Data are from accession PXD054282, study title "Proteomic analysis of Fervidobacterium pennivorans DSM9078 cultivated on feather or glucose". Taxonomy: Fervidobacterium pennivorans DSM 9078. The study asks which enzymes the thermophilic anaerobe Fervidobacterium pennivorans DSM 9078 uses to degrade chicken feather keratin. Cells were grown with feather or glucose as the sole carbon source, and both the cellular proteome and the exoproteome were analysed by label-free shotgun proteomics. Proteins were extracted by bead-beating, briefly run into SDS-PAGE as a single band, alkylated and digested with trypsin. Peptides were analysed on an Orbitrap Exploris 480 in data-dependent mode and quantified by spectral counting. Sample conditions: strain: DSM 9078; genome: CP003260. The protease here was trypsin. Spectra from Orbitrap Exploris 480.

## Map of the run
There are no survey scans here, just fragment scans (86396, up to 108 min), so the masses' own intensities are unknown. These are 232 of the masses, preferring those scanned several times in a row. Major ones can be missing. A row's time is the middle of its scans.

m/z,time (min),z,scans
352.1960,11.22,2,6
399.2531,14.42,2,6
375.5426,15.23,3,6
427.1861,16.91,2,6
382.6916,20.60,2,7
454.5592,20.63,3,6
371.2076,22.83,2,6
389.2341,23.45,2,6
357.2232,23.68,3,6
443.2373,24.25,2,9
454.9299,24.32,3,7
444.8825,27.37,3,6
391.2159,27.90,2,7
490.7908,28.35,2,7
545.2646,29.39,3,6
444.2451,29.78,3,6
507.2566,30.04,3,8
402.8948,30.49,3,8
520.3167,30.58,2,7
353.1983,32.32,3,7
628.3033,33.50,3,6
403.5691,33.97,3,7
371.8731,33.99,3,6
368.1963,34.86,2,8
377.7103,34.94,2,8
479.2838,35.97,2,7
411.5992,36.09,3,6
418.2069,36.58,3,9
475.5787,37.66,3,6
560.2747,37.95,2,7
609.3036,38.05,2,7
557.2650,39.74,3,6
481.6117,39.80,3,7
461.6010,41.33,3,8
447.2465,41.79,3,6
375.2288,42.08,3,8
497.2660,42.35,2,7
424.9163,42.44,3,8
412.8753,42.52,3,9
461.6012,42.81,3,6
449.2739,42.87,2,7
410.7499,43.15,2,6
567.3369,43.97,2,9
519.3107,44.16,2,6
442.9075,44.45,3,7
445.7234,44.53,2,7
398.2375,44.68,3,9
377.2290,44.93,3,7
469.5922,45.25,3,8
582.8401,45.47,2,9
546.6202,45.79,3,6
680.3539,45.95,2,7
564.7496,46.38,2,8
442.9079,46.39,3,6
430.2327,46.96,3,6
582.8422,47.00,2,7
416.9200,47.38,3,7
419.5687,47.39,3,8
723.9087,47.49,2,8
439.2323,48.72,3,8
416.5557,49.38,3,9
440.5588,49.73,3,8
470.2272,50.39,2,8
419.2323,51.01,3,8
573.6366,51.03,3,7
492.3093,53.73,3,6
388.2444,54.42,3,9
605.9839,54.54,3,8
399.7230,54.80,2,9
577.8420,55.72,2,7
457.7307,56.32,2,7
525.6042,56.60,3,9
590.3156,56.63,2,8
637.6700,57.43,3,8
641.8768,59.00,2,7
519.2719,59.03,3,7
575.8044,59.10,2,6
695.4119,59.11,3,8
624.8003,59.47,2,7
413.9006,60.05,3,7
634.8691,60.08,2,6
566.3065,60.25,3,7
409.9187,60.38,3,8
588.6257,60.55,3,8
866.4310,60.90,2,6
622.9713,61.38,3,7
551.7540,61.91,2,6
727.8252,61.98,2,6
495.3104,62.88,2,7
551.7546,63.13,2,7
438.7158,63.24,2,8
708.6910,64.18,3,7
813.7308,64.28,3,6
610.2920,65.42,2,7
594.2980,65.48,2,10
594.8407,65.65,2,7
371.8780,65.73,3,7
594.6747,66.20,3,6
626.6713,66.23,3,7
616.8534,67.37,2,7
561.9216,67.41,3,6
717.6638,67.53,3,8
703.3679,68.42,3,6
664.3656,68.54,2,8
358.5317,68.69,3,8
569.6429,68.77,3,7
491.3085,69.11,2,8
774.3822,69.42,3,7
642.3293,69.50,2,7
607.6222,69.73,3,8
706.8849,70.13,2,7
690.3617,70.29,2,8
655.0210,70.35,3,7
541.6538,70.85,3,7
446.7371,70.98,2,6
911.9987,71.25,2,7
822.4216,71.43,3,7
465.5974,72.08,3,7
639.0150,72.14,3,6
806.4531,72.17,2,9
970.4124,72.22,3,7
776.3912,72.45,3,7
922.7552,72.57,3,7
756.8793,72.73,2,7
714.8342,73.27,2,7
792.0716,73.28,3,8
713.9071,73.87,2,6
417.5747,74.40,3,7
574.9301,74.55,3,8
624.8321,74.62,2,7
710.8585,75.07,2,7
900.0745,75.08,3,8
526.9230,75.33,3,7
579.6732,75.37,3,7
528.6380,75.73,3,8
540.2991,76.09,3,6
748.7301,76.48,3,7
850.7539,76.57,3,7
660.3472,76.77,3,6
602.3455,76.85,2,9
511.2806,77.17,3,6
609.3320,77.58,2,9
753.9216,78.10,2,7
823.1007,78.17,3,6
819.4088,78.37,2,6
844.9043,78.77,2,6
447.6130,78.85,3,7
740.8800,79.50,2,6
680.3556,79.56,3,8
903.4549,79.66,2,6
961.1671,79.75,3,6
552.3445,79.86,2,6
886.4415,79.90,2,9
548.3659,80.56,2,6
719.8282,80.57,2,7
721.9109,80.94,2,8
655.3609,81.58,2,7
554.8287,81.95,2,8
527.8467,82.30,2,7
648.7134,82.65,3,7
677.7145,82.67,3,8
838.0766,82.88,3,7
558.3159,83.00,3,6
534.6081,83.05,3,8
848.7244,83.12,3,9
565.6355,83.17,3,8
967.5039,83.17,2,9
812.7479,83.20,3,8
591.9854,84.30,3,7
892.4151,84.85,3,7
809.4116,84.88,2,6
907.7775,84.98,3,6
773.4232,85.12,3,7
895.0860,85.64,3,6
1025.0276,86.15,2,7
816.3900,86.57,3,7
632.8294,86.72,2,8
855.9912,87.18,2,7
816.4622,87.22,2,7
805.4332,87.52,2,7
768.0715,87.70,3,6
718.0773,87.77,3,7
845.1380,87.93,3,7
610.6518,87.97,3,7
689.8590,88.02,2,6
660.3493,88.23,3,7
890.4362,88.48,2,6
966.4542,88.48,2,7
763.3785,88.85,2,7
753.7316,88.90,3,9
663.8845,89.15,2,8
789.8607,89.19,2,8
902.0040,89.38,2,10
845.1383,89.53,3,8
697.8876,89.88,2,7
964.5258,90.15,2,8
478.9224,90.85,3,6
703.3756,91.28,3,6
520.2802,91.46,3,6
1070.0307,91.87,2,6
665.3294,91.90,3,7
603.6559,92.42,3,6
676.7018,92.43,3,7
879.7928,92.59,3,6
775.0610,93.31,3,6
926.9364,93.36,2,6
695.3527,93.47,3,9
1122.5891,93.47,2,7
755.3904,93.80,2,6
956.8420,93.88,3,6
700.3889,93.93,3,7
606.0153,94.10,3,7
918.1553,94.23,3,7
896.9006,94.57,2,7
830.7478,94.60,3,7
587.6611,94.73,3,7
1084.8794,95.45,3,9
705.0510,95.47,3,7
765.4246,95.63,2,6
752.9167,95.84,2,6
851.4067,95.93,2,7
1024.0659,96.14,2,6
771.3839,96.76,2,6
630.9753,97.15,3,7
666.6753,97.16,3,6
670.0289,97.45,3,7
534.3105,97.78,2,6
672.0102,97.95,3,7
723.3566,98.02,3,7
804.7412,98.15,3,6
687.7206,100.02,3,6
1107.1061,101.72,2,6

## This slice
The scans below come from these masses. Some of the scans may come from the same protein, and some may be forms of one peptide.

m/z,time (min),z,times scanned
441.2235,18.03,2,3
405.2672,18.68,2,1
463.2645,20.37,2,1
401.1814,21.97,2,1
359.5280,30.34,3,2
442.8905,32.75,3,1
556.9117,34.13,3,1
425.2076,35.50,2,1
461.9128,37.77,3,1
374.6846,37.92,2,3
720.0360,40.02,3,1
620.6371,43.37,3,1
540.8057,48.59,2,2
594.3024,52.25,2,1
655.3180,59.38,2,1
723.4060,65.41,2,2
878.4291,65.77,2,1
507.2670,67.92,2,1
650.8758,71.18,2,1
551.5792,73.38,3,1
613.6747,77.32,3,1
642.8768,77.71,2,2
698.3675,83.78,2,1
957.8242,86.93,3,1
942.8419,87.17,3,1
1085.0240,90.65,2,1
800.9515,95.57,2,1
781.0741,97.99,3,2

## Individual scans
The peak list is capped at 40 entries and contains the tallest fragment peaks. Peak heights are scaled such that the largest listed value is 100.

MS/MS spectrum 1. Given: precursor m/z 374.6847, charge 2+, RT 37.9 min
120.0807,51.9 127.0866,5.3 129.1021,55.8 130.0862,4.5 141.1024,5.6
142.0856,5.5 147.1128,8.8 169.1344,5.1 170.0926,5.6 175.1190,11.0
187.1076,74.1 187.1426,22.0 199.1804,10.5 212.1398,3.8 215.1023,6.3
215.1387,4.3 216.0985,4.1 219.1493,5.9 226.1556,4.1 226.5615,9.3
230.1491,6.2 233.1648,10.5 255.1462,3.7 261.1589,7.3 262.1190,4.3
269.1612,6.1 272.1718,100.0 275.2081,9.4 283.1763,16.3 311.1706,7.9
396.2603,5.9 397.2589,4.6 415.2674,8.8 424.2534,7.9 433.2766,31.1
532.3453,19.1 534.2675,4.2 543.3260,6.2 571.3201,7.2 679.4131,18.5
Annotated peaks: none
Possible identities: unknown

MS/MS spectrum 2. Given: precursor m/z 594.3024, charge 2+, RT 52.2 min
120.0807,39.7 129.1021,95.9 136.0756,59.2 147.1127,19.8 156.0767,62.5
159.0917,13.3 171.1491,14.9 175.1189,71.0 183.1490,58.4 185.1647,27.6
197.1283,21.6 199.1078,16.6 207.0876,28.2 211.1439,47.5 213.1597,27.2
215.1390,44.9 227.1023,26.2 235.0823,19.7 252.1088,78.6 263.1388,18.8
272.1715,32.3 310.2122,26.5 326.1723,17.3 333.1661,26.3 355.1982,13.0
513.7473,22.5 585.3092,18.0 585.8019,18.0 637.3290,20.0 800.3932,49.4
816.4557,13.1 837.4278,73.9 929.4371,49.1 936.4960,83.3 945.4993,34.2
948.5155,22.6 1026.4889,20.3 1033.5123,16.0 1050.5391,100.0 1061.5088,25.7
Annotated peaks: 120.0807 = immonium F; 175.1189 = y1; 235.0823 = b2-NH3; 252.1088 = b2; 333.1661 = b3-H2O; 837.4278 = y7; 936.4960 = y8; 1033.5123 = y9-NH3; 1050.5391 = y9
Possible identities:
- HNVGFMVLDR	highly likely
Protein: Peptidyl-tRNA hydrolase (pth, H9UBU9)
Likely co-fragmented peptide: YPEYGEYIR (2+, m/z 595.28): 637.3290 = y5; 800.3932 = y6; 929.4371 = y7; 1026.4889 = y8

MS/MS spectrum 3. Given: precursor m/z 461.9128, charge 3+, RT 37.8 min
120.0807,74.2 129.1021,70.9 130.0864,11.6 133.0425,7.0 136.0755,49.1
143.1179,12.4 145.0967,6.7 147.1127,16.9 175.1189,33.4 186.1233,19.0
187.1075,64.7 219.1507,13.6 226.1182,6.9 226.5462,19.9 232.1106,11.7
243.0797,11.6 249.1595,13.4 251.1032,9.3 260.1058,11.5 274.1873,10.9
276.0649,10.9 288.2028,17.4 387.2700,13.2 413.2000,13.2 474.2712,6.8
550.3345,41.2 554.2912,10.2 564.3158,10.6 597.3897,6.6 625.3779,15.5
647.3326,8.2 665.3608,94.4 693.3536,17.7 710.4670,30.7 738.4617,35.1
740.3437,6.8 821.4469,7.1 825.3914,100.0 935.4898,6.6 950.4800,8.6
Annotated peaks: 120.0807 = immonium F; 136.0755 = immonium Y; 175.1189 = y1; 226.1182 = y3²⁺; 249.1595 = a2; 554.2912 = y9²⁺; 564.3158 = y4; 693.3536 = y5; 821.4469 = y6; 935.4898 = y7
Possible identities:
- IYTANKEIFER	almost certain
Protein: 2-oxoacid:ferredoxin oxidoreductase, gamma subunit (Ferpe_0302, H9UAA0)
Likely co-fragmented peptide: VC(+57.02)DYLVR (2+, m/z 462.73): 260.1058 = b2; 274.1873 = y2; 387.2700 = y3; 550.3345 = y4; 665.3608 = y5; 825.3914 = y6

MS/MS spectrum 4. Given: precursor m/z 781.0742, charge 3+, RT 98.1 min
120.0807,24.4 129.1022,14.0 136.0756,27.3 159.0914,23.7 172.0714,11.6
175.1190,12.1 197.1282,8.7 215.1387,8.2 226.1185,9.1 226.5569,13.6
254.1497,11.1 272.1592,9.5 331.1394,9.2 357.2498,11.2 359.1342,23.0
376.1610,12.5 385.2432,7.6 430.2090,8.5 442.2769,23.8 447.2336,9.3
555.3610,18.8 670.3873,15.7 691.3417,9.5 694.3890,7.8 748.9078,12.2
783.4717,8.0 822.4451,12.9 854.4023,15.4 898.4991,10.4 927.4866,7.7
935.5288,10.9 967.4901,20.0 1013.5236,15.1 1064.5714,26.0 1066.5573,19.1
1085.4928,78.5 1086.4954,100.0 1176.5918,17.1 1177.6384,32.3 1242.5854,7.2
Annotated peaks: 136.0756 = immonium Y; 175.1190 = y1; 442.2769 = y4; 555.3610 = y5; 670.3873 = y6; 691.3417 = int. PHDDII; 783.4717 = y7; 854.4023 = b7; 898.4991 = y8; 967.4901 = b8; 1013.5236 = y9; 1066.5573 = b9; 1176.5918 = y10
Possible identities:
- YLPHDDIIVVYDDLDLPLGR	almost certain
Protein: Peptidyl-tRNA hydrolase (pth, H9UBU9)
Likely co-fragmented peptide: LTGIIEIQFGTTIR (2+, m/z 781.45): 215.1387 = b2; 272.1592 = b3; 385.2432 = b4; 694.3890 = y6; 822.4451 = y7; 935.5288 = y8; 1064.5714 = y9

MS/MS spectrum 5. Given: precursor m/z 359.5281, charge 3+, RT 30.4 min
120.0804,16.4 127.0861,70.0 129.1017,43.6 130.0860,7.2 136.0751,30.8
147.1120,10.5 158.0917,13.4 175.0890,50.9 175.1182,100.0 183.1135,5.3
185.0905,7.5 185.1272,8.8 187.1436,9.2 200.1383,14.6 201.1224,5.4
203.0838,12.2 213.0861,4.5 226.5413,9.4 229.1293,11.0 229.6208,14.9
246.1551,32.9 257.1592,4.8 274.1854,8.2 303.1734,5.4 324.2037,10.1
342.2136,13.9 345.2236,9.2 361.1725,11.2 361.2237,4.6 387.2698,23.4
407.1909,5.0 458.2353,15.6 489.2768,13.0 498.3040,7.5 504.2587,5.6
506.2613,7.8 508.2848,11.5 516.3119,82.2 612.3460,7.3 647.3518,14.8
Annotated peaks: 136.0751 = immonium Y; 158.0917 = y1-NH3; 175.1182 = y1; 229.1293 = y2-NH3; 229.6208 = y4²⁺; 246.1551 = y2; 407.1909 = int. KYD; 458.2353 = y4; 506.2613 = b4
Possible identities:
- VKYDLPDAR	about even
Protein: 2-oxoacid:ferredoxin oxidoreductase, gamma subunit (Ferpe_0302, H9UAA0), if the peptide is right

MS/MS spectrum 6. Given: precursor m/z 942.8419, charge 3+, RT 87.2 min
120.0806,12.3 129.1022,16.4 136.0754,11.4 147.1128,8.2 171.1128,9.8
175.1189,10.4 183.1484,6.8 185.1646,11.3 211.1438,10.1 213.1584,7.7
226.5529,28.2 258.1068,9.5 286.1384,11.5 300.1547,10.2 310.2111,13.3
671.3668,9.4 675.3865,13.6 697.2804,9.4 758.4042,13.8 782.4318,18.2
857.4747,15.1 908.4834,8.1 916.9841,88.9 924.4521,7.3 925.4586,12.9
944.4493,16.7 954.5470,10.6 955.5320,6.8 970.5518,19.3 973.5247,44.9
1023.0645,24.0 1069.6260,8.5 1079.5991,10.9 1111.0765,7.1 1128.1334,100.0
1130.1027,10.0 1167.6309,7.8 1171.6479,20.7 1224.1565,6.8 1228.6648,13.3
Annotated peaks: 171.1128 = b2; 175.1189 = y1; 183.1484 = int. PL-CO; 185.1646 = int. LV-CO; 211.1438 = int. PL; 213.1584 = int. LV; 258.1068 = int. GEA; 300.1547 = b3; 310.2111 = int. PLV; 675.3865 = y12²⁺; 782.4318 = y14²⁺; 916.9841 = y17²⁺; 973.5247 = y18²⁺; 1023.0645 = y19²⁺; 1079.5991 = y20²⁺; 1128.1334 = y21²⁺; 1171.6479 = y22²⁺; 1228.6648 = y23²⁺
Possible identities:
- IGEANSPLVIPGDVDLALALERHEAAR	highly likely
Protein: 2-oxoacid:ferredoxin oxidoreductase, gamma subunit (Ferpe_0302, H9UAA0)
Likely co-fragmented peptide: DGILDDDAVIVSPDVGGVK (2+, m/z 942.48): 147.1128 = y1; 286.1384 = b3; 758.4042 = y8; 857.4747 = y9; 970.5518 = y10; 1069.6260 = y11

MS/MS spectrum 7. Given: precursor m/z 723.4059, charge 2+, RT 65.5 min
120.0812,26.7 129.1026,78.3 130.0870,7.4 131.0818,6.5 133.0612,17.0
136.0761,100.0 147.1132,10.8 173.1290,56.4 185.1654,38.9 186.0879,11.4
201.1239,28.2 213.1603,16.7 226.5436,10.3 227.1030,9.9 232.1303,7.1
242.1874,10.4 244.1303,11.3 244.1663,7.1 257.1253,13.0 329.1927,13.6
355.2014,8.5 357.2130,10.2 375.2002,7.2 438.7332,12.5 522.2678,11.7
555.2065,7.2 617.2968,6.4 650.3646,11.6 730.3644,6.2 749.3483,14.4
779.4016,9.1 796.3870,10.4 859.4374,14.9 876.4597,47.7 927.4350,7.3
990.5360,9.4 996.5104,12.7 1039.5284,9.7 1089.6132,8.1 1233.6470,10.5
Annotated peaks: none
Possible identities: unidentified

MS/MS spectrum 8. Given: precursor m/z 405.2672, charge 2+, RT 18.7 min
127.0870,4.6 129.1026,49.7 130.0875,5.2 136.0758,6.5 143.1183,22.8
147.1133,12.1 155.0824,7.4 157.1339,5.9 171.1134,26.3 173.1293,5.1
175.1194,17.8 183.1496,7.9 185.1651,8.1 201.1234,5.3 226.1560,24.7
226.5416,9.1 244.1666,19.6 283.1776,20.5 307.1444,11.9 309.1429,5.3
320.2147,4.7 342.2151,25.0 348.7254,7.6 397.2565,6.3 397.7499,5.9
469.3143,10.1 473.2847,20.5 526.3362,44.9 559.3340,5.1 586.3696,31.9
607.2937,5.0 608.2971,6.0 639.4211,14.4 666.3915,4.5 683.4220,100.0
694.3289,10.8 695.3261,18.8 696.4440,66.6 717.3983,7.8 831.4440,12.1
Annotated peaks: 129.1026 = y1-H2O; 130.0875 = y1-NH3; 143.1183 = a2; 147.1133 = y1; 171.1134 = b2; 226.1560 = y2-H2O; 244.1666 = y2; 283.1776 = int. GPK; 320.2147 = y6²⁺; 348.7254 = y7²⁺; 469.3143 = y4; 526.3362 = y5; 639.4211 = y6; 696.4440 = y7
Possible identities:
- IGIGPKPK	almost certain
Protein: Peptidyl-tRNA hydrolase (pth, H9UBU9)

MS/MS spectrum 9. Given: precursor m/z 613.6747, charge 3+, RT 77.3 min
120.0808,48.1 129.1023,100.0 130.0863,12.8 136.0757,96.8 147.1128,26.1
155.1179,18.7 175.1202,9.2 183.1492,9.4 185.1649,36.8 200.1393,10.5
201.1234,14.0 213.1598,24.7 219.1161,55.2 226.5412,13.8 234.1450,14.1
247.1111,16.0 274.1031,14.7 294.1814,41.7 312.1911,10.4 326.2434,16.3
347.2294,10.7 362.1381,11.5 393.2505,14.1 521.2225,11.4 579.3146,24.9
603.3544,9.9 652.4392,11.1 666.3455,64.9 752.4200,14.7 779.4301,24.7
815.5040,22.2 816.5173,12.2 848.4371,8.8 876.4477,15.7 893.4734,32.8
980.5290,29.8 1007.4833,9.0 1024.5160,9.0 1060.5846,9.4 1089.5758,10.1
Annotated peaks: 120.0808 = immonium F; 129.1023 = y1-H2O; 130.0863 = y1-NH3; 136.0757 = immonium Y; 147.1128 = y1; 185.1649 = a2; 201.1234 = int. LS; 213.1598 = b2; 274.1031 = int. SGE; 294.1814 = y2; 312.1911 = int. PLT; 393.2505 = y3; 579.3146 = y5; 652.4392 = b6; 666.3455 = y6; 779.4301 = y7; 815.5040 = b7; 876.4477 = y8-NH3; 893.4734 = y8; 1007.4833 = y9-NH3; 1024.5160 = y9; 1060.5846 = b9
Possible identities:
- LVKPLTYMNLSGEVFK	almost certain
Protein: Peptidyl-tRNA hydrolase (pth, H9UBU9)
Likely co-fragmented peptide: M(+15.99)VDIYEIISK (2+, m/z 613.82): 234.1450 = y2; 247.1111 = b2; 347.2294 = y3; 362.1381 = b3; 752.4200 = y6; 980.5290 = y8

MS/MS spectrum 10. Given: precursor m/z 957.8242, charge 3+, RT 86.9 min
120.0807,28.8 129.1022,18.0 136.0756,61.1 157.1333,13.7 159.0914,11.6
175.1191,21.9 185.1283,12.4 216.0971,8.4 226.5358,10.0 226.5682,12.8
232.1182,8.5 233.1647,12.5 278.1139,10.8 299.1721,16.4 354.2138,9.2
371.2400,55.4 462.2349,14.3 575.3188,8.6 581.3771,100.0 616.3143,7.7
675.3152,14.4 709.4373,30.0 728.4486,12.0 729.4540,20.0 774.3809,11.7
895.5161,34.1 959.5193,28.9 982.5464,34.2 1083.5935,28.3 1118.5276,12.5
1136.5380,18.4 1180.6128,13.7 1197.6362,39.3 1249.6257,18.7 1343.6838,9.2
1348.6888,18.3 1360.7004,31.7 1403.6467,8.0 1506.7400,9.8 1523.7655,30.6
Annotated peaks: 136.0756 = immonium Y; 157.1333 = a2; 159.0914 = immonium W; 175.1191 = y1; 185.1283 = b2; 216.0971 = int. NT; 278.1139 = int. NY; 299.1721 = b3; 354.2138 = y3-NH3; 371.2400 = y3; 462.2349 = b4; 575.3188 = b5; 581.3771 = y5; 616.3143 = b11-H2O²⁺; 709.4373 = y6; 895.5161 = y7; 982.5464 = y8; 1083.5935 = y9; 1118.5276 = b10-H2O; 1136.5380 = b10; 1180.6128 = y10-NH3; 1197.6362 = y10; 1249.6257 = b11; 1343.6838 = y11-NH3; 1348.6888 = b12; 1360.7004 = y11; 1506.7400 = y12-NH3; 1523.7655 = y12
Possible identities:
- ALNYLKDGC(+57.02)TLVYYNTSWQPLPVR	almost certain
Protein: 2-oxoacid:ferredoxin oxidoreductase, gamma subunit (Ferpe_0302, H9UAA0)

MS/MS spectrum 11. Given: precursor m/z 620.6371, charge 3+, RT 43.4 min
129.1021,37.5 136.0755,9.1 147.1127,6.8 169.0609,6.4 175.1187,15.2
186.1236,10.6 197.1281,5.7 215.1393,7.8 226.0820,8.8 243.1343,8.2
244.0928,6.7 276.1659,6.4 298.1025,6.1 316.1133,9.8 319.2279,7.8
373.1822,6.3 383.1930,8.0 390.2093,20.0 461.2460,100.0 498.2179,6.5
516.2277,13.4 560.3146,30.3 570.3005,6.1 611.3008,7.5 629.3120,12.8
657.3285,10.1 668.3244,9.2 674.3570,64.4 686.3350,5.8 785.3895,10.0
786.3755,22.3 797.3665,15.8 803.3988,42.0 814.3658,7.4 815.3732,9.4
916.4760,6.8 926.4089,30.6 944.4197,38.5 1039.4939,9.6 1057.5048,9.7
Annotated peaks: 169.0609 = b2-H2O; 175.1187 = y1; 215.1393 = int. EI-CO; 226.0820 = int. EN-H2O; 243.1343 = int. EI; 244.0928 = int. EN; 276.1659 = y2; 298.1025 = b3-H2O; 316.1133 = b3; 373.1822 = y3-NH3; 390.2093 = y3; 461.2460 = y4; 516.2277 = int. KEEE; 560.3146 = y5; 657.3285 = y6-NH3; 668.3244 = b6-H2O; 674.3570 = y6; 686.3350 = b6; 785.3895 = y7-H2O; 786.3755 = y7-NH3; 797.3665 = b7-H2O; 803.3988 = y7; 815.3732 = b7; 916.4760 = y8; 926.4089 = b8-H2O; 944.4197 = b8; 1039.4939 = b9-H2O; 1057.5048 = b9
Possible identities:
- EGEIKEEEIENVANTR	almost certain
Protein: 2-oxoacid:ferredoxin oxidoreductase, gamma subunit (Ferpe_0302, H9UAA0)

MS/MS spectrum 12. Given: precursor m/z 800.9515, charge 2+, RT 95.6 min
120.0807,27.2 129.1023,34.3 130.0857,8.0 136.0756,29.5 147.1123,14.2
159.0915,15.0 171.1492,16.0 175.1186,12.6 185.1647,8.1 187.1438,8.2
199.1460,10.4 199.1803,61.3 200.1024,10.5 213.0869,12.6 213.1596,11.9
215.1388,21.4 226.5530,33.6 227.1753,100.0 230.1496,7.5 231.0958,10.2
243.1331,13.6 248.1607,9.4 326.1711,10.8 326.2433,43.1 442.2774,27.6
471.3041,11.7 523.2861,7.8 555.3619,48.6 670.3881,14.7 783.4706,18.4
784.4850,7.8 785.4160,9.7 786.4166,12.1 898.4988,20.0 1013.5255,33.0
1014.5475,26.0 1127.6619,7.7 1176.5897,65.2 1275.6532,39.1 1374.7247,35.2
Against scan 4, the neutral mass is about 740.31 Da lighter. The peaks in common include scan 4's y1, y4, y5, y6, y7, y8, y9 and y10. Moved by the same mass: that scan's b8 to 227.1753 (b2 here), b9 to 326.2433 (b3 here).
Annotated peaks: 136.0756 = immonium Y; 171.1492 = int. VV-CO; 175.1186 = y1; 185.1647 = int. IV-CO; 199.1460 = int. VV; 199.1803 = a2; 213.1596 = int. IV; 227.1753 = b2; 326.1711 = int. DLP; 326.2433 = b3; 442.2774 = y4; 555.3619 = y5; 670.3881 = y6; 783.4706 = y7; 898.4988 = y8; 1013.5255 = y9; 1176.5897 = y10; 1275.6532 = y11; 1374.7247 = y12
Possible identities:
- IIVVYDDLDLPLGR	almost certain
Protein: Peptidyl-tRNA hydrolase (pth, H9UBU9)

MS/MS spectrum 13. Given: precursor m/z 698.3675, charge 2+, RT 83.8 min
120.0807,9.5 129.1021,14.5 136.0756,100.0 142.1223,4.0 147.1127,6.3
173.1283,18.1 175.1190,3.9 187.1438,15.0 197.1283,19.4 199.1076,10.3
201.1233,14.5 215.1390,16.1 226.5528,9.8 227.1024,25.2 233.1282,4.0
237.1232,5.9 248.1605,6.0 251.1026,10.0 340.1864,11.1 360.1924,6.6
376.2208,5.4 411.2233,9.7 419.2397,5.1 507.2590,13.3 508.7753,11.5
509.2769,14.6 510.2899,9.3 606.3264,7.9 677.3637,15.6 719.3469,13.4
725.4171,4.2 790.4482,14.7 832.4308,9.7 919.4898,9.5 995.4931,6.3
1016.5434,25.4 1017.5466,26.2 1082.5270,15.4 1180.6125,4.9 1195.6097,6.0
Annotated peaks: 120.0807 = immonium F; 136.0756 = immonium Y; 173.1283 = a2; 175.1190 = y1; 201.1233 = b2; 419.2397 = y3; 719.3469 = y6; 832.4308 = y7; 995.4931 = y8; 1082.5270 = y9; 1195.6097 = y10
Possible identities:
- SIISYIGQDFPR	almost certain
Protein: Peptidyl-tRNA hydrolase (pth, H9UBU9)

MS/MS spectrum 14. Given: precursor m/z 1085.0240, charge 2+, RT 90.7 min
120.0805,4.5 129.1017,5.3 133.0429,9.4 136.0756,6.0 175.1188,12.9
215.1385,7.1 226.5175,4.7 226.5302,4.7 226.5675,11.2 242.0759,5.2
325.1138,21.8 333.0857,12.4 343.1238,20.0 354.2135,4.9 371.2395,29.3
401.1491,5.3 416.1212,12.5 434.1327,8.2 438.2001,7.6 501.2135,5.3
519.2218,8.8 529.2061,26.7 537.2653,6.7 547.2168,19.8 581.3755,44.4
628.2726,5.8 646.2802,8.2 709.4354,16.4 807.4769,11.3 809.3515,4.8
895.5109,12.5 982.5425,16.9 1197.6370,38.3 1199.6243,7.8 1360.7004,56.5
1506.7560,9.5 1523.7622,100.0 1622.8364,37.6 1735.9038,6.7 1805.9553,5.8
Against scan 10, the neutral mass is about 702.42 Da lighter. The peaks in common include that scan's y3, y5, y6, y7, y8, y10, y11 and y12. Shifted by that mass: scan 10's b11 to 547.2168 (b5 here), b12 to 646.2802 (b6 here).
Annotated peaks: 133.0429 = immonium C(cam); 136.0756 = immonium Y; 175.1188 = y1; 215.1385 = int. TL; 333.0857 = b3; 354.2135 = y3-NH3; 371.2395 = y3; 416.1212 = b4-H2O; 434.1327 = b4; 519.2218 = a5; 529.2061 = b5-H2O; 547.2168 = b5; 581.3755 = y5; 628.2726 = b6-H2O; 646.2802 = b6; 709.4354 = y6; 809.3515 = b7; 895.5109 = y7; 982.5425 = y8; 1197.6370 = y10; 1360.7004 = y11; 1523.7622 = y12; 1622.8364 = y13; 1735.9038 = y14
Possible identities:
- DGC(+57.02)TLVYYNTSWQPLPVR	almost certain
Protein: 2-oxoacid:ferredoxin oxidoreductase, gamma subunit (Ferpe_0302, H9UAA0)

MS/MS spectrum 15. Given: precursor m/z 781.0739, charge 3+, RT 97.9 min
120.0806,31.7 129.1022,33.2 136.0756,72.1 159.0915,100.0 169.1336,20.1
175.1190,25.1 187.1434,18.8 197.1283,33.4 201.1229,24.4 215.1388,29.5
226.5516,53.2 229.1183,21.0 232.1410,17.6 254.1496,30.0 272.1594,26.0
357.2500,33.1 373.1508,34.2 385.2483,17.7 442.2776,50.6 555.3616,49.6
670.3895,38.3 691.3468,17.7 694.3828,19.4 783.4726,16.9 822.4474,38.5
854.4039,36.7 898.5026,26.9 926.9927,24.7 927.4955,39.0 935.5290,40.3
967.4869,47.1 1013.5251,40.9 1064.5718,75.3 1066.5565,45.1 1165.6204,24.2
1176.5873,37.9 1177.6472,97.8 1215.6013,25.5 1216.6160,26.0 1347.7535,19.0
The same precursor as scan 4 and at about the same time. The peaks in common include scan 4's y1, y4, y5, y6, y7, y8, y9 and y10.
Annotated peaks: 136.0756 = immonium Y; 175.1190 = y1; 232.1410 = y2; 442.2776 = y4; 555.3616 = y5; 670.3895 = y6; 783.4726 = y7; 854.4039 = b7; 898.5026 = y8; 967.4869 = b8; 1013.5251 = y9; 1066.5565 = b9; 1165.6204 = b10; 1176.5873 = y10
Possible identities:
- YLPHDDIIVVYDDLDLPLGR	almost certain
Protein: Peptidyl-tRNA hydrolase (pth, H9UBU9)
Likely co-fragmented peptide: LTGIIEIQFGTTIR (2+, m/z 781.45): 215.1388 = b2; 272.1594 = b3; 822.4474 = y7; 935.5290 = y8; 1064.5718 = y9

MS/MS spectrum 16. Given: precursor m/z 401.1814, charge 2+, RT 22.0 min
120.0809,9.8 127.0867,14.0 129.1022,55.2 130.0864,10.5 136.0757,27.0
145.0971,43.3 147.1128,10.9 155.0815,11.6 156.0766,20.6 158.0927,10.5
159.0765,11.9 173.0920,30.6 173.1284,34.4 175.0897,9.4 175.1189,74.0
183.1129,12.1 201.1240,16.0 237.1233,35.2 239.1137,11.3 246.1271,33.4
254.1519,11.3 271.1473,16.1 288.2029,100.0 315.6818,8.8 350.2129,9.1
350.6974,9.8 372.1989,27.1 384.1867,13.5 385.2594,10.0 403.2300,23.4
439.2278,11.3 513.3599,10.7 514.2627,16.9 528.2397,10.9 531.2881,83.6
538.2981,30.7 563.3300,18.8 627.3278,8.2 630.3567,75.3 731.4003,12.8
Annotated peaks: 156.0766 = y1; 239.1137 = y2-H2O; 246.1271 = a2; 528.2397 = y5
Possible identities:
- C(+57.02)IGVDTH	less likely
Protein: 2-oxoacid:ferredoxin oxidoreductase, gamma subunit (Ferpe_0302, H9UAA0), if the peptide is right

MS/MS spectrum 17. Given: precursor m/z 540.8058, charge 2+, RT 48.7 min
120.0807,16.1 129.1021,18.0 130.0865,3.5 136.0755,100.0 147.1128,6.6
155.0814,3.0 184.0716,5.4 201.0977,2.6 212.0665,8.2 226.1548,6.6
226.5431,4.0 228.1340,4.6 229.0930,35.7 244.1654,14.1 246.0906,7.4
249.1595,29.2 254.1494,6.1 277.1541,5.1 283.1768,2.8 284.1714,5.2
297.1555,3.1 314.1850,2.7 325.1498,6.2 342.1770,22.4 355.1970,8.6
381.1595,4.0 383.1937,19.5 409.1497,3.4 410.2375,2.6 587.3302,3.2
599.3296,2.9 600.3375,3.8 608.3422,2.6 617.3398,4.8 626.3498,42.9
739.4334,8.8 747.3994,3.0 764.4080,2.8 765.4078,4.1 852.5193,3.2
Annotated peaks: 129.1021 = y1-H2O; 130.0865 = y1-NH3; 147.1128 = y1; 201.0977 = a2; 212.0665 = b2-NH3; 226.1548 = y2-H2O; 229.0930 = b2; 244.1654 = y2; 254.1494 = int. PGV; 314.1850 = a3; 325.1498 = b3-NH3; 342.1770 = b3; 355.1970 = y3-H2O; 383.1937 = int. PGVE; 608.3422 = y6-H2O; 626.3498 = y6; 739.4334 = y7; 852.5193 = y8
Possible identities:
- NNLIPGVEPK	almost certain
Protein: 2-oxoacid:ferredoxin oxidoreductase, gamma subunit (Ferpe_0302, H9UAA0)

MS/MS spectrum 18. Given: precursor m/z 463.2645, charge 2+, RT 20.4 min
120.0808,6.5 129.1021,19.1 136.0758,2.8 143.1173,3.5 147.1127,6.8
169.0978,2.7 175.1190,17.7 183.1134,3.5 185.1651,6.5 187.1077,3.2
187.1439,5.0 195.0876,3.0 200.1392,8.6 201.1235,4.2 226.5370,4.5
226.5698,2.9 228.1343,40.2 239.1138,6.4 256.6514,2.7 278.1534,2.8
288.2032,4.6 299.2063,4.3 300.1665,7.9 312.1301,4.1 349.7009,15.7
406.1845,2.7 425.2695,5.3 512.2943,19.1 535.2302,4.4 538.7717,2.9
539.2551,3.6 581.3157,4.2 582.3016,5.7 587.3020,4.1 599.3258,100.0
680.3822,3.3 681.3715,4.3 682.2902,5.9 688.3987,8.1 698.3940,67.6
Annotated peaks: 169.0978 = int. VS-H2O; 175.1190 = y1; 187.1077 = int. VS; 200.1392 = a3; 228.1343 = b3; 256.6514 = y4²⁺; 288.2032 = y2; 300.1665 = y5²⁺; 312.1301 = int. SSH; 349.7009 = y6²⁺; 512.2943 = y4; 581.3157 = y5-H2O; 582.3016 = y5-NH3; 599.3258 = y5; 680.3822 = y6-H2O; 681.3715 = y6-NH3; 698.3940 = y6
Possible identities:
- GGIVSSHIR	almost certain
Protein: 2-oxoacid:ferredoxin oxidoreductase, gamma subunit (Ferpe_0302, H9UAA0)

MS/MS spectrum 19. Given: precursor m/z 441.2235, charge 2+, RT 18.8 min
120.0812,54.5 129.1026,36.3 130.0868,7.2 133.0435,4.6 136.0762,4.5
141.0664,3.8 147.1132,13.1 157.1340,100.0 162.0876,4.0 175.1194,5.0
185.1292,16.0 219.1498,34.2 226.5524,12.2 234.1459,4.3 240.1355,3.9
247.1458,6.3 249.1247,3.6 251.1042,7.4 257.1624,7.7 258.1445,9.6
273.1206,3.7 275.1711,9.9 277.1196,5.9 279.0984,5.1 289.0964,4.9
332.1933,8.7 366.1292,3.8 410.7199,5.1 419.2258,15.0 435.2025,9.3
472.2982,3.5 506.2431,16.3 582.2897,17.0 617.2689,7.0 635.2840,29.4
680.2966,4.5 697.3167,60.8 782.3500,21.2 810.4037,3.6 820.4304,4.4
Annotated peaks: 129.1026 = y1-H2O; 130.0868 = y1-NH3; 136.0762 = immonium Y; 147.1132 = y1; 157.1340 = a2; 185.1292 = b2; 251.1042 = int. YS; 257.1624 = y2-H2O; 258.1445 = y2-NH3; 273.1206 = int. SGQ; 275.1711 = y2; 279.0984 = int. DY; 332.1933 = y3; 366.1292 = int. DYS; 419.2258 = y4; 582.2897 = y5; 680.2966 = y6-NH3; 697.3167 = y6; 810.4037 = y7
Possible identities:
- AIDYSGQK	almost certain
Protein: 2-oxoacid:ferredoxin oxidoreductase, gamma subunit (Ferpe_0302, H9UAA0)

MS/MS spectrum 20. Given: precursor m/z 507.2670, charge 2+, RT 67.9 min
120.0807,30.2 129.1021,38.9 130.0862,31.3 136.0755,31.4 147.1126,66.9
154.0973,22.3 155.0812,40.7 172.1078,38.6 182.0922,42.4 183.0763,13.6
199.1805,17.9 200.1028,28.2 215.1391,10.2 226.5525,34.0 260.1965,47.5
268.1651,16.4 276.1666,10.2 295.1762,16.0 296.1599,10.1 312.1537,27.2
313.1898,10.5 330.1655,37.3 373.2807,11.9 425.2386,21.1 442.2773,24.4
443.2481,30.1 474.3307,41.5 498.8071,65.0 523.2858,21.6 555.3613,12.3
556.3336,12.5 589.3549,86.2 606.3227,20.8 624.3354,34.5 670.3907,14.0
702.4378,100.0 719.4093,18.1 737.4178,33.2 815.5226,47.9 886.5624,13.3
Compared with scan 12, the neutral mass is about 587.37 Da lighter. Shared peaks include that scan's y4, y5 and y6.
Annotated peaks: 442.2773 = y4; 555.3613 = y5; 670.3907 = y6
Possible identities:
- DDLDLPLGR	more likely than not
Protein: Peptidyl-tRNA hydrolase (pth, H9UBU9), if the peptide is right

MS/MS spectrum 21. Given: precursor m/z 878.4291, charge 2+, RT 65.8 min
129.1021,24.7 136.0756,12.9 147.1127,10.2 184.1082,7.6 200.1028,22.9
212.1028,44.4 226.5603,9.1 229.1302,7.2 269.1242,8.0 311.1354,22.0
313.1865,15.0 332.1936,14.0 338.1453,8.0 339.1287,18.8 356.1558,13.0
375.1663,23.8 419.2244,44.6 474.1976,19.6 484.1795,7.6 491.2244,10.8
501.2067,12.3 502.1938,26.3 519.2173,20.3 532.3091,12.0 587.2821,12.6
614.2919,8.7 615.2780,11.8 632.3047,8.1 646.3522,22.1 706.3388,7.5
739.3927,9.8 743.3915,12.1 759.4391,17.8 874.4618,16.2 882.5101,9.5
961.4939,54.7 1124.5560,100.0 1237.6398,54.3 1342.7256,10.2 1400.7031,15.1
Annotated peaks: 129.1021 = y1-H2O; 136.0756 = immonium Y; 147.1127 = y1; 184.1082 = int. PN-CO; 212.1028 = int. PN; 269.1242 = int. GPN; 332.1936 = y3; 338.1453 = b4-H2O; 339.1287 = b4-NH3; 356.1558 = b4; 375.1663 = int. PNY; 419.2244 = y4; 491.2244 = a5; 501.2067 = b5-H2O; 502.1938 = b5-NH3; 519.2173 = b5; 532.3091 = y5; 614.2919 = b6-H2O; 615.2780 = b6-NH3; 632.3047 = b6; 646.3522 = y6; 759.4391 = y7; 874.4618 = y8; 961.4939 = y9; 1124.5560 = y10; 1237.6398 = y11; 1400.7031 = y12
Possible identities:
- SGPNYLYSDINISGQK	almost certain
Protein: Peptidyl-tRNA hydrolase (pth, H9UBU9)

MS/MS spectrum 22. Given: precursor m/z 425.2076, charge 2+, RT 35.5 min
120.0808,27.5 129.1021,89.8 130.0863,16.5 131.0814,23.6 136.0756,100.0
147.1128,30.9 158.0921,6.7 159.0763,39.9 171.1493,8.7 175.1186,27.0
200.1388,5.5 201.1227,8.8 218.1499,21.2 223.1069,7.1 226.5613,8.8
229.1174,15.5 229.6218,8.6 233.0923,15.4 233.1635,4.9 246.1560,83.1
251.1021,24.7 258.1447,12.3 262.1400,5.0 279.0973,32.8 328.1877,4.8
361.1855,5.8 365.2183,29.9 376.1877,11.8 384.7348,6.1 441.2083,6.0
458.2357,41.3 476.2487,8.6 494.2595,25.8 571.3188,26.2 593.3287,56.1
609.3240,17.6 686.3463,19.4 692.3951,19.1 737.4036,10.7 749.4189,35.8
Annotated peaks: 136.0756 = immonium Y; 158.0921 = y1-NH3; 175.1186 = y1; 201.1227 = int. DL-CO; 229.1174 = int. DL; 229.6218 = y4²⁺; 246.1560 = y2; 251.1021 = a2; 279.0973 = b2; 361.1855 = y3; 441.2083 = y4-NH3; 458.2357 = y4; 571.3188 = y5; 686.3463 = y6
Possible identities:
- YDLPDAR	almost certain
Protein: 2-oxoacid:ferredoxin oxidoreductase, gamma subunit (Ferpe_0302, H9UAA0)
Likely co-fragmented peptide: TGVVEFAK (2+, m/z 425.74): 147.1128 = y1; 159.0763 = b2; 218.1499 = y2; 258.1447 = b3; 365.2183 = y3; 494.2595 = y4; 593.3287 = y5; 692.3951 = y6; 749.4189 = y7

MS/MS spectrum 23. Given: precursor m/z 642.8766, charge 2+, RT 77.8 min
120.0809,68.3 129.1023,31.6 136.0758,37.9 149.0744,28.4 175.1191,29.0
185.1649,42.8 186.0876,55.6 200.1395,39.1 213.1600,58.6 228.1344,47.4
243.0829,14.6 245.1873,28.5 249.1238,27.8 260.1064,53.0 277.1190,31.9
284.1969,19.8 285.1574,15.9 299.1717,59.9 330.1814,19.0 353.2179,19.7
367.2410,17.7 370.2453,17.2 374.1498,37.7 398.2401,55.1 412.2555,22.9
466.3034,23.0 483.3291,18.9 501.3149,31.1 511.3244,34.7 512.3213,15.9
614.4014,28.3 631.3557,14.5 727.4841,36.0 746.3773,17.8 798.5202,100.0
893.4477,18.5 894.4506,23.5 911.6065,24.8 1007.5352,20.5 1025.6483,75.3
Annotated peaks: 175.1191 = y1; 243.0829 = b2-NH3; 260.1064 = b2; 284.1969 = int. LLG; 299.1717 = int. NIA; 374.1498 = b3; 412.2555 = int. NIAL; 501.3149 = y5; 614.4014 = y6; 727.4841 = y7; 798.5202 = y8; 911.6065 = y9; 1025.6483 = y10
Possible identities:
- MQNIALLGVVAR	almost certain
Protein: 2-oxoacid:ferredoxin oxidoreductase, gamma subunit (Ferpe_0302, H9UAA0)

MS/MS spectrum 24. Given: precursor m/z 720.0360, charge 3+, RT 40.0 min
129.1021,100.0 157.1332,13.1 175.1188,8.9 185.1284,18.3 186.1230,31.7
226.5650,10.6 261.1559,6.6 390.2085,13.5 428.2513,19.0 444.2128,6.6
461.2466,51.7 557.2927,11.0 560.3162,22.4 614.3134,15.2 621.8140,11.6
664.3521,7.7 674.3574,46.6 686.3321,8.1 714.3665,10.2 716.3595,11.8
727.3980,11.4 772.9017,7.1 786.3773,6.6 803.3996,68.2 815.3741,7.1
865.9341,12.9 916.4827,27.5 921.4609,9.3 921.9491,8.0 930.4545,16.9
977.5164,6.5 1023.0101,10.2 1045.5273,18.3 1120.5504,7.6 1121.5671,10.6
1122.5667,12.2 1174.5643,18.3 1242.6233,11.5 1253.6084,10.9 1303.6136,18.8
Compared with scan 11, the neutral mass is about 298.20 Da heavier. The peaks in common include scan 11's y1, y3, y4, y5, y6, y7 and y8. Shifted by that mass: that scan's b3 to 614.3134 (b6 here), b8 to 1242.6233 (b11 here).
Annotated peaks: 175.1188 = y1; 186.1230 = int. GK; 390.2085 = y3; 428.2513 = b4; 461.2466 = y4; 557.2927 = b10²⁺; 560.3162 = y5; 614.3134 = b6; 621.8140 = b11²⁺; 674.3574 = y6; 714.3665 = parent-NH3³⁺; 716.3595 = y12²⁺; 727.3980 = b7; 772.9017 = y13²⁺; 786.3773 = y7-NH3; 803.3996 = y7; 865.9341 = y15²⁺; 916.4827 = y8; 930.4545 = y16²⁺; 1023.0101 = y18²⁺; 1045.5273 = y9; 1174.5643 = y10; 1242.6233 = b11; 1303.6136 = y11
Possible identities:
- LGKEGEIKEEEIENVANTR	almost certain
Protein: 2-oxoacid:ferredoxin oxidoreductase, gamma subunit (Ferpe_0302, H9UAA0)

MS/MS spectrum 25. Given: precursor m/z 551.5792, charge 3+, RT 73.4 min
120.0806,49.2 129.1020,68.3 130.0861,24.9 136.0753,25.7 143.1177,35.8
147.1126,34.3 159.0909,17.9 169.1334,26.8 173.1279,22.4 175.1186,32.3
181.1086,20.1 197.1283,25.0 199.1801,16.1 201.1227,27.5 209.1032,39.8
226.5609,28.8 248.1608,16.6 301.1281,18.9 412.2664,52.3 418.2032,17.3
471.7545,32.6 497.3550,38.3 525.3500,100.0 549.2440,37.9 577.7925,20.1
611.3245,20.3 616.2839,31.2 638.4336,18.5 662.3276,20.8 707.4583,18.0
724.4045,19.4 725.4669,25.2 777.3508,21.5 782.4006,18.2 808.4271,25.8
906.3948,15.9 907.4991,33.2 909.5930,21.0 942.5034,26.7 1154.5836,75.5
Annotated peaks: 136.0753 = immonium Y; 175.1186 = y1; 301.1281 = b2; 418.2032 = y3; 549.2440 = y4; 616.2839 = b5; 662.3276 = y5; 777.3508 = y6; 906.3948 = y7
Possible identities:
- HYLMAMEDLMNER	almost certain
Protein: 2-oxoacid:ferredoxin oxidoreductase, gamma subunit (Ferpe_0302, H9UAA0)

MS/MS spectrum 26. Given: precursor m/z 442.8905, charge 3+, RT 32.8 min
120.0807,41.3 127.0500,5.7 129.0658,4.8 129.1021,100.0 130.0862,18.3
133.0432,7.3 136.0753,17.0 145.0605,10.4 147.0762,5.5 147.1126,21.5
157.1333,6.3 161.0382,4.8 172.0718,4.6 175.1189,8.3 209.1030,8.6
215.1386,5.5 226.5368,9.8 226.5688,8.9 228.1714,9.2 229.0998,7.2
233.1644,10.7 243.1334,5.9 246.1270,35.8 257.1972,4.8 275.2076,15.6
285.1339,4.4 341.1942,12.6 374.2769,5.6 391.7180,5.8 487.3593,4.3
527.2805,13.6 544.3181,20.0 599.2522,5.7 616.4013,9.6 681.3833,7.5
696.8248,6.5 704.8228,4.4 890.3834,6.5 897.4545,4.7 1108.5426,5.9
Annotated peaks: 133.0432 = a1; 175.1189 = y1; 246.1270 = a2; 341.1942 = y6²⁺; 391.7180 = y7²⁺; 527.2805 = y10²⁺; 544.3181 = y5; 681.3833 = y6; 897.4545 = y8
Possible identities:
- C(+57.02)IGVDTHGLAQR	almost certain
Protein: 2-oxoacid:ferredoxin oxidoreductase, gamma subunit (Ferpe_0302, H9UAA0)

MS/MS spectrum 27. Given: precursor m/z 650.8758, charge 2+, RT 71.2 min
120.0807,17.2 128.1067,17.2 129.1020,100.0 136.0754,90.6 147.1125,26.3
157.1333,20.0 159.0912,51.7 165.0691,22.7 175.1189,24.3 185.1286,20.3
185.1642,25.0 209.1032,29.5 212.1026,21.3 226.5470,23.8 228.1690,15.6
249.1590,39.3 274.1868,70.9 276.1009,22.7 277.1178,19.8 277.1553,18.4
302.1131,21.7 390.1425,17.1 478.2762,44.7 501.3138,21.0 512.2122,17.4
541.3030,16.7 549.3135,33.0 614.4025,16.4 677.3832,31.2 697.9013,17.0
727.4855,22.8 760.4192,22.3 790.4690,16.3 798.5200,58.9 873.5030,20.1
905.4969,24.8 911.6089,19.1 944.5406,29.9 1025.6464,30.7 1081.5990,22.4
Compared with scan 23, this peptide measures about 16.00 Da heavier. Recurring here: that scan's y1, y5, y6, y7, y8, y9 and y10. Shifted by that mass: that scan's b2 to 276.1009, b3 to 390.1425.
Annotated peaks: 175.1189 = y1; 212.1026 = b2-CH4SO; 276.1009 = b2; 390.1425 = b3; 501.3138 = y5; 614.4025 = y6; 727.4855 = y7; 798.5200 = y8; 911.6089 = y9; 1025.6464 = y10
Possible identities:
- M(+15.99)QNIALLGVVAR	almost certain
Protein: 2-oxoacid:ferredoxin oxidoreductase, gamma subunit (Ferpe_0302, H9UAA0)

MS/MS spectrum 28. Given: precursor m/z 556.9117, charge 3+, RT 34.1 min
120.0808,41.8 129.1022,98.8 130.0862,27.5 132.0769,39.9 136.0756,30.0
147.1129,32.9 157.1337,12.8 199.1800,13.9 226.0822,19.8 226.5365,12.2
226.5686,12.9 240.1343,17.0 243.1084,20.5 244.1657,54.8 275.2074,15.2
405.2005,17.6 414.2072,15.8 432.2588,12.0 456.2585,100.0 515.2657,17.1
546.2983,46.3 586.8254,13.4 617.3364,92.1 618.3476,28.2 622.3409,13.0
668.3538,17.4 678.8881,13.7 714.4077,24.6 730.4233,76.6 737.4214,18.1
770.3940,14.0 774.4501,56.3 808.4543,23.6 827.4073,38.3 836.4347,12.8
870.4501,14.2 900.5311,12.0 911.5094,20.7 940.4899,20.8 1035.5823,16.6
Annotated peaks: 136.0756 = immonium Y; 414.2072 = b3
Possible identities:
- HYLMAMEDLM(+15.99)NER	less likely
- YDGDEFGYEEFAVK	less likely
- HYLM(+15.99)AMEDLMNER	less likely
- HYLMAM(+15.99)EDLMNER	less likely
Protein: 2-oxoacid:ferredoxin oxidoreductase, gamma subunit (Ferpe_0302, H9UAA0), if the peptide is right

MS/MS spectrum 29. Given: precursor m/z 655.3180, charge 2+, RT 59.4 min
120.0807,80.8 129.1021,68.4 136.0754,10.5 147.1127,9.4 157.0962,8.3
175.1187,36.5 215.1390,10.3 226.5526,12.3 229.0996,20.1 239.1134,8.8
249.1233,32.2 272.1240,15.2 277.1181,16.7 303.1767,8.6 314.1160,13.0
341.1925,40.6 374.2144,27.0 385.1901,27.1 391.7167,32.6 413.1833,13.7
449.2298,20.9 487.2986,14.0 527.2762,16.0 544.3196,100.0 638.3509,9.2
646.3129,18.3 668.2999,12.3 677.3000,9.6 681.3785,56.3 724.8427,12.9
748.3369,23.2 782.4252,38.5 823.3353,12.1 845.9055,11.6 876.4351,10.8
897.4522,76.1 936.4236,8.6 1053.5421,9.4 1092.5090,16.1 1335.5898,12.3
Against scan 26, the neutral mass is about 17.03 Da lighter. Shared peaks include that scan's y1, y5, y6, y6²⁺, y7²⁺, y8 and y10²⁺.
Annotated peaks: 129.1021 = int. GV-CO; 157.0962 = int. GV; 175.1187 = y1; 229.0996 = a2; 239.1134 = int. TH; 272.1240 = int. GVD; 303.1767 = y2; 314.1160 = b3; 341.1925 = y6²⁺; 374.2144 = y3; 385.1901 = a4; 391.7167 = y7²⁺; 413.1833 = b4; 449.2298 = y8²⁺; 487.2986 = y4; 527.2762 = y10²⁺; 544.3196 = y5; 646.3129 = parent-H2O²⁺; 681.3785 = y6; 782.4252 = y7; 823.3353 = b8; 897.4522 = y8; 936.4236 = b9; 1053.5421 = y10
Possible identities:
- C(+39.99)IGVDTHGLAQR	more likely than not
Protein: 2-oxoacid:ferredoxin oxidoreductase, gamma subunit (Ferpe_0302, H9UAA0), if the peptide is right

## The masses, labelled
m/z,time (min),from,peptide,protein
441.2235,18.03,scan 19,AIDYSGQK,"2-oxoacid:ferredoxin oxidoreductase, gamma subunit (H9UAA0)"
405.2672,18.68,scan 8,IGIGPKPK,pth
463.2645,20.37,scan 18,GGIVSSHIR,"2-oxoacid:ferredoxin oxidoreductase, gamma subunit (H9UAA0)"
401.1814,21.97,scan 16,C(+57.02)IGVDTH (only a guess),"2-oxoacid:ferredoxin oxidoreductase, gamma subunit (H9UAA0), if the peptide is right"
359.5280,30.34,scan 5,VKYDLPDAR (uncertain),"2-oxoacid:ferredoxin oxidoreductase, gamma subunit (H9UAA0), if the peptide is right"
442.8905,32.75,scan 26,C(+57.02)IGVDTHGLAQR,"2-oxoacid:ferredoxin oxidoreductase, gamma subunit (H9UAA0)"
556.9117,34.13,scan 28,HYLMAMEDLM(+15.99)NER (only a guess),"2-oxoacid:ferredoxin oxidoreductase, gamma subunit (H9UAA0), if the peptide is right"
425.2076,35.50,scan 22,YDLPDAR,"2-oxoacid:ferredoxin oxidoreductase, gamma subunit (H9UAA0)"
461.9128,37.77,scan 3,IYTANKEIFER,"2-oxoacid:ferredoxin oxidoreductase, gamma subunit (H9UAA0)"
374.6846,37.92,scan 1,unlabelled,-
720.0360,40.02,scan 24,LGKEGEIKEEEIENVANTR,"2-oxoacid:ferredoxin oxidoreductase, gamma subunit (H9UAA0)"
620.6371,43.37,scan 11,EGEIKEEEIENVANTR,"2-oxoacid:ferredoxin oxidoreductase, gamma subunit (H9UAA0)"
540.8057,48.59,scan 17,NNLIPGVEPK,"2-oxoacid:ferredoxin oxidoreductase, gamma subunit (H9UAA0)"
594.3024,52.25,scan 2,HNVGFMVLDR,pth
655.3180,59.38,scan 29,C(+39.99)IGVDTHGLAQR (uncertain),"2-oxoacid:ferredoxin oxidoreductase, gamma subunit (H9UAA0), if the peptide is right"
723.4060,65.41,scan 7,unlabelled,-
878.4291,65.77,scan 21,SGPNYLYSDINISGQK,pth
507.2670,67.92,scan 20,DDLDLPLGR (uncertain),"pth, if the peptide is right"
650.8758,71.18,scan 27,M(+15.99)QNIALLGVVAR,"2-oxoacid:ferredoxin oxidoreductase, gamma subunit (H9UAA0)"
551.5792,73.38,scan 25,HYLMAMEDLMNER,"2-oxoacid:ferredoxin oxidoreductase, gamma subunit (H9UAA0)"
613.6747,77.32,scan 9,LVKPLTYMNLSGEVFK,pth
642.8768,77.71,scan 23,MQNIALLGVVAR,"2-oxoacid:ferredoxin oxidoreductase, gamma subunit (H9UAA0)"
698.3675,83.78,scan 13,SIISYIGQDFPR,pth
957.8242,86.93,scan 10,ALNYLKDGC(+57.02)TLVYYNTSWQPLPVR,"2-oxoacid:ferredoxin oxidoreductase, gamma subunit (H9UAA0)"
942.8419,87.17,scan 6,IGEANSPLVIPGDVDLALALERHEAAR,"2-oxoacid:ferredoxin oxidoreductase, gamma subunit (H9UAA0)"
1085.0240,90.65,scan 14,DGC(+57.02)TLVYYNTSWQPLPVR,"2-oxoacid:ferredoxin oxidoreductase, gamma subunit (H9UAA0)"
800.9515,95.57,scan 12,IIVVYDDLDLPLGR,pth
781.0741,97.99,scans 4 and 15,YLPHDDIIVVYDDLDLPLGR,pth

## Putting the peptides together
- Scans 2, 4, 8, 9, 12, 13, 15 and 21: 7 peptides of Peptidyl-tRNA hydrolase (pth, H9UBU9). These scans cover residues 18-27, 34-49, 52-87, 104-115 and 118-125 of its 177 residues. Scan 20 may belong here too.
- Scans 3, 6, 10, 11, 14, 17, 18, 19, 22, 23, 24, 25, 26 and 27: 13 peptides of 2-oxoacid:ferredoxin oxidoreductase, gamma subunit (Ferpe_0302, H9UAA0). These scans cover residues 26-124 and 133-185 of its 190 residues. Scans 5, 16, 28 and 29 may belong here too.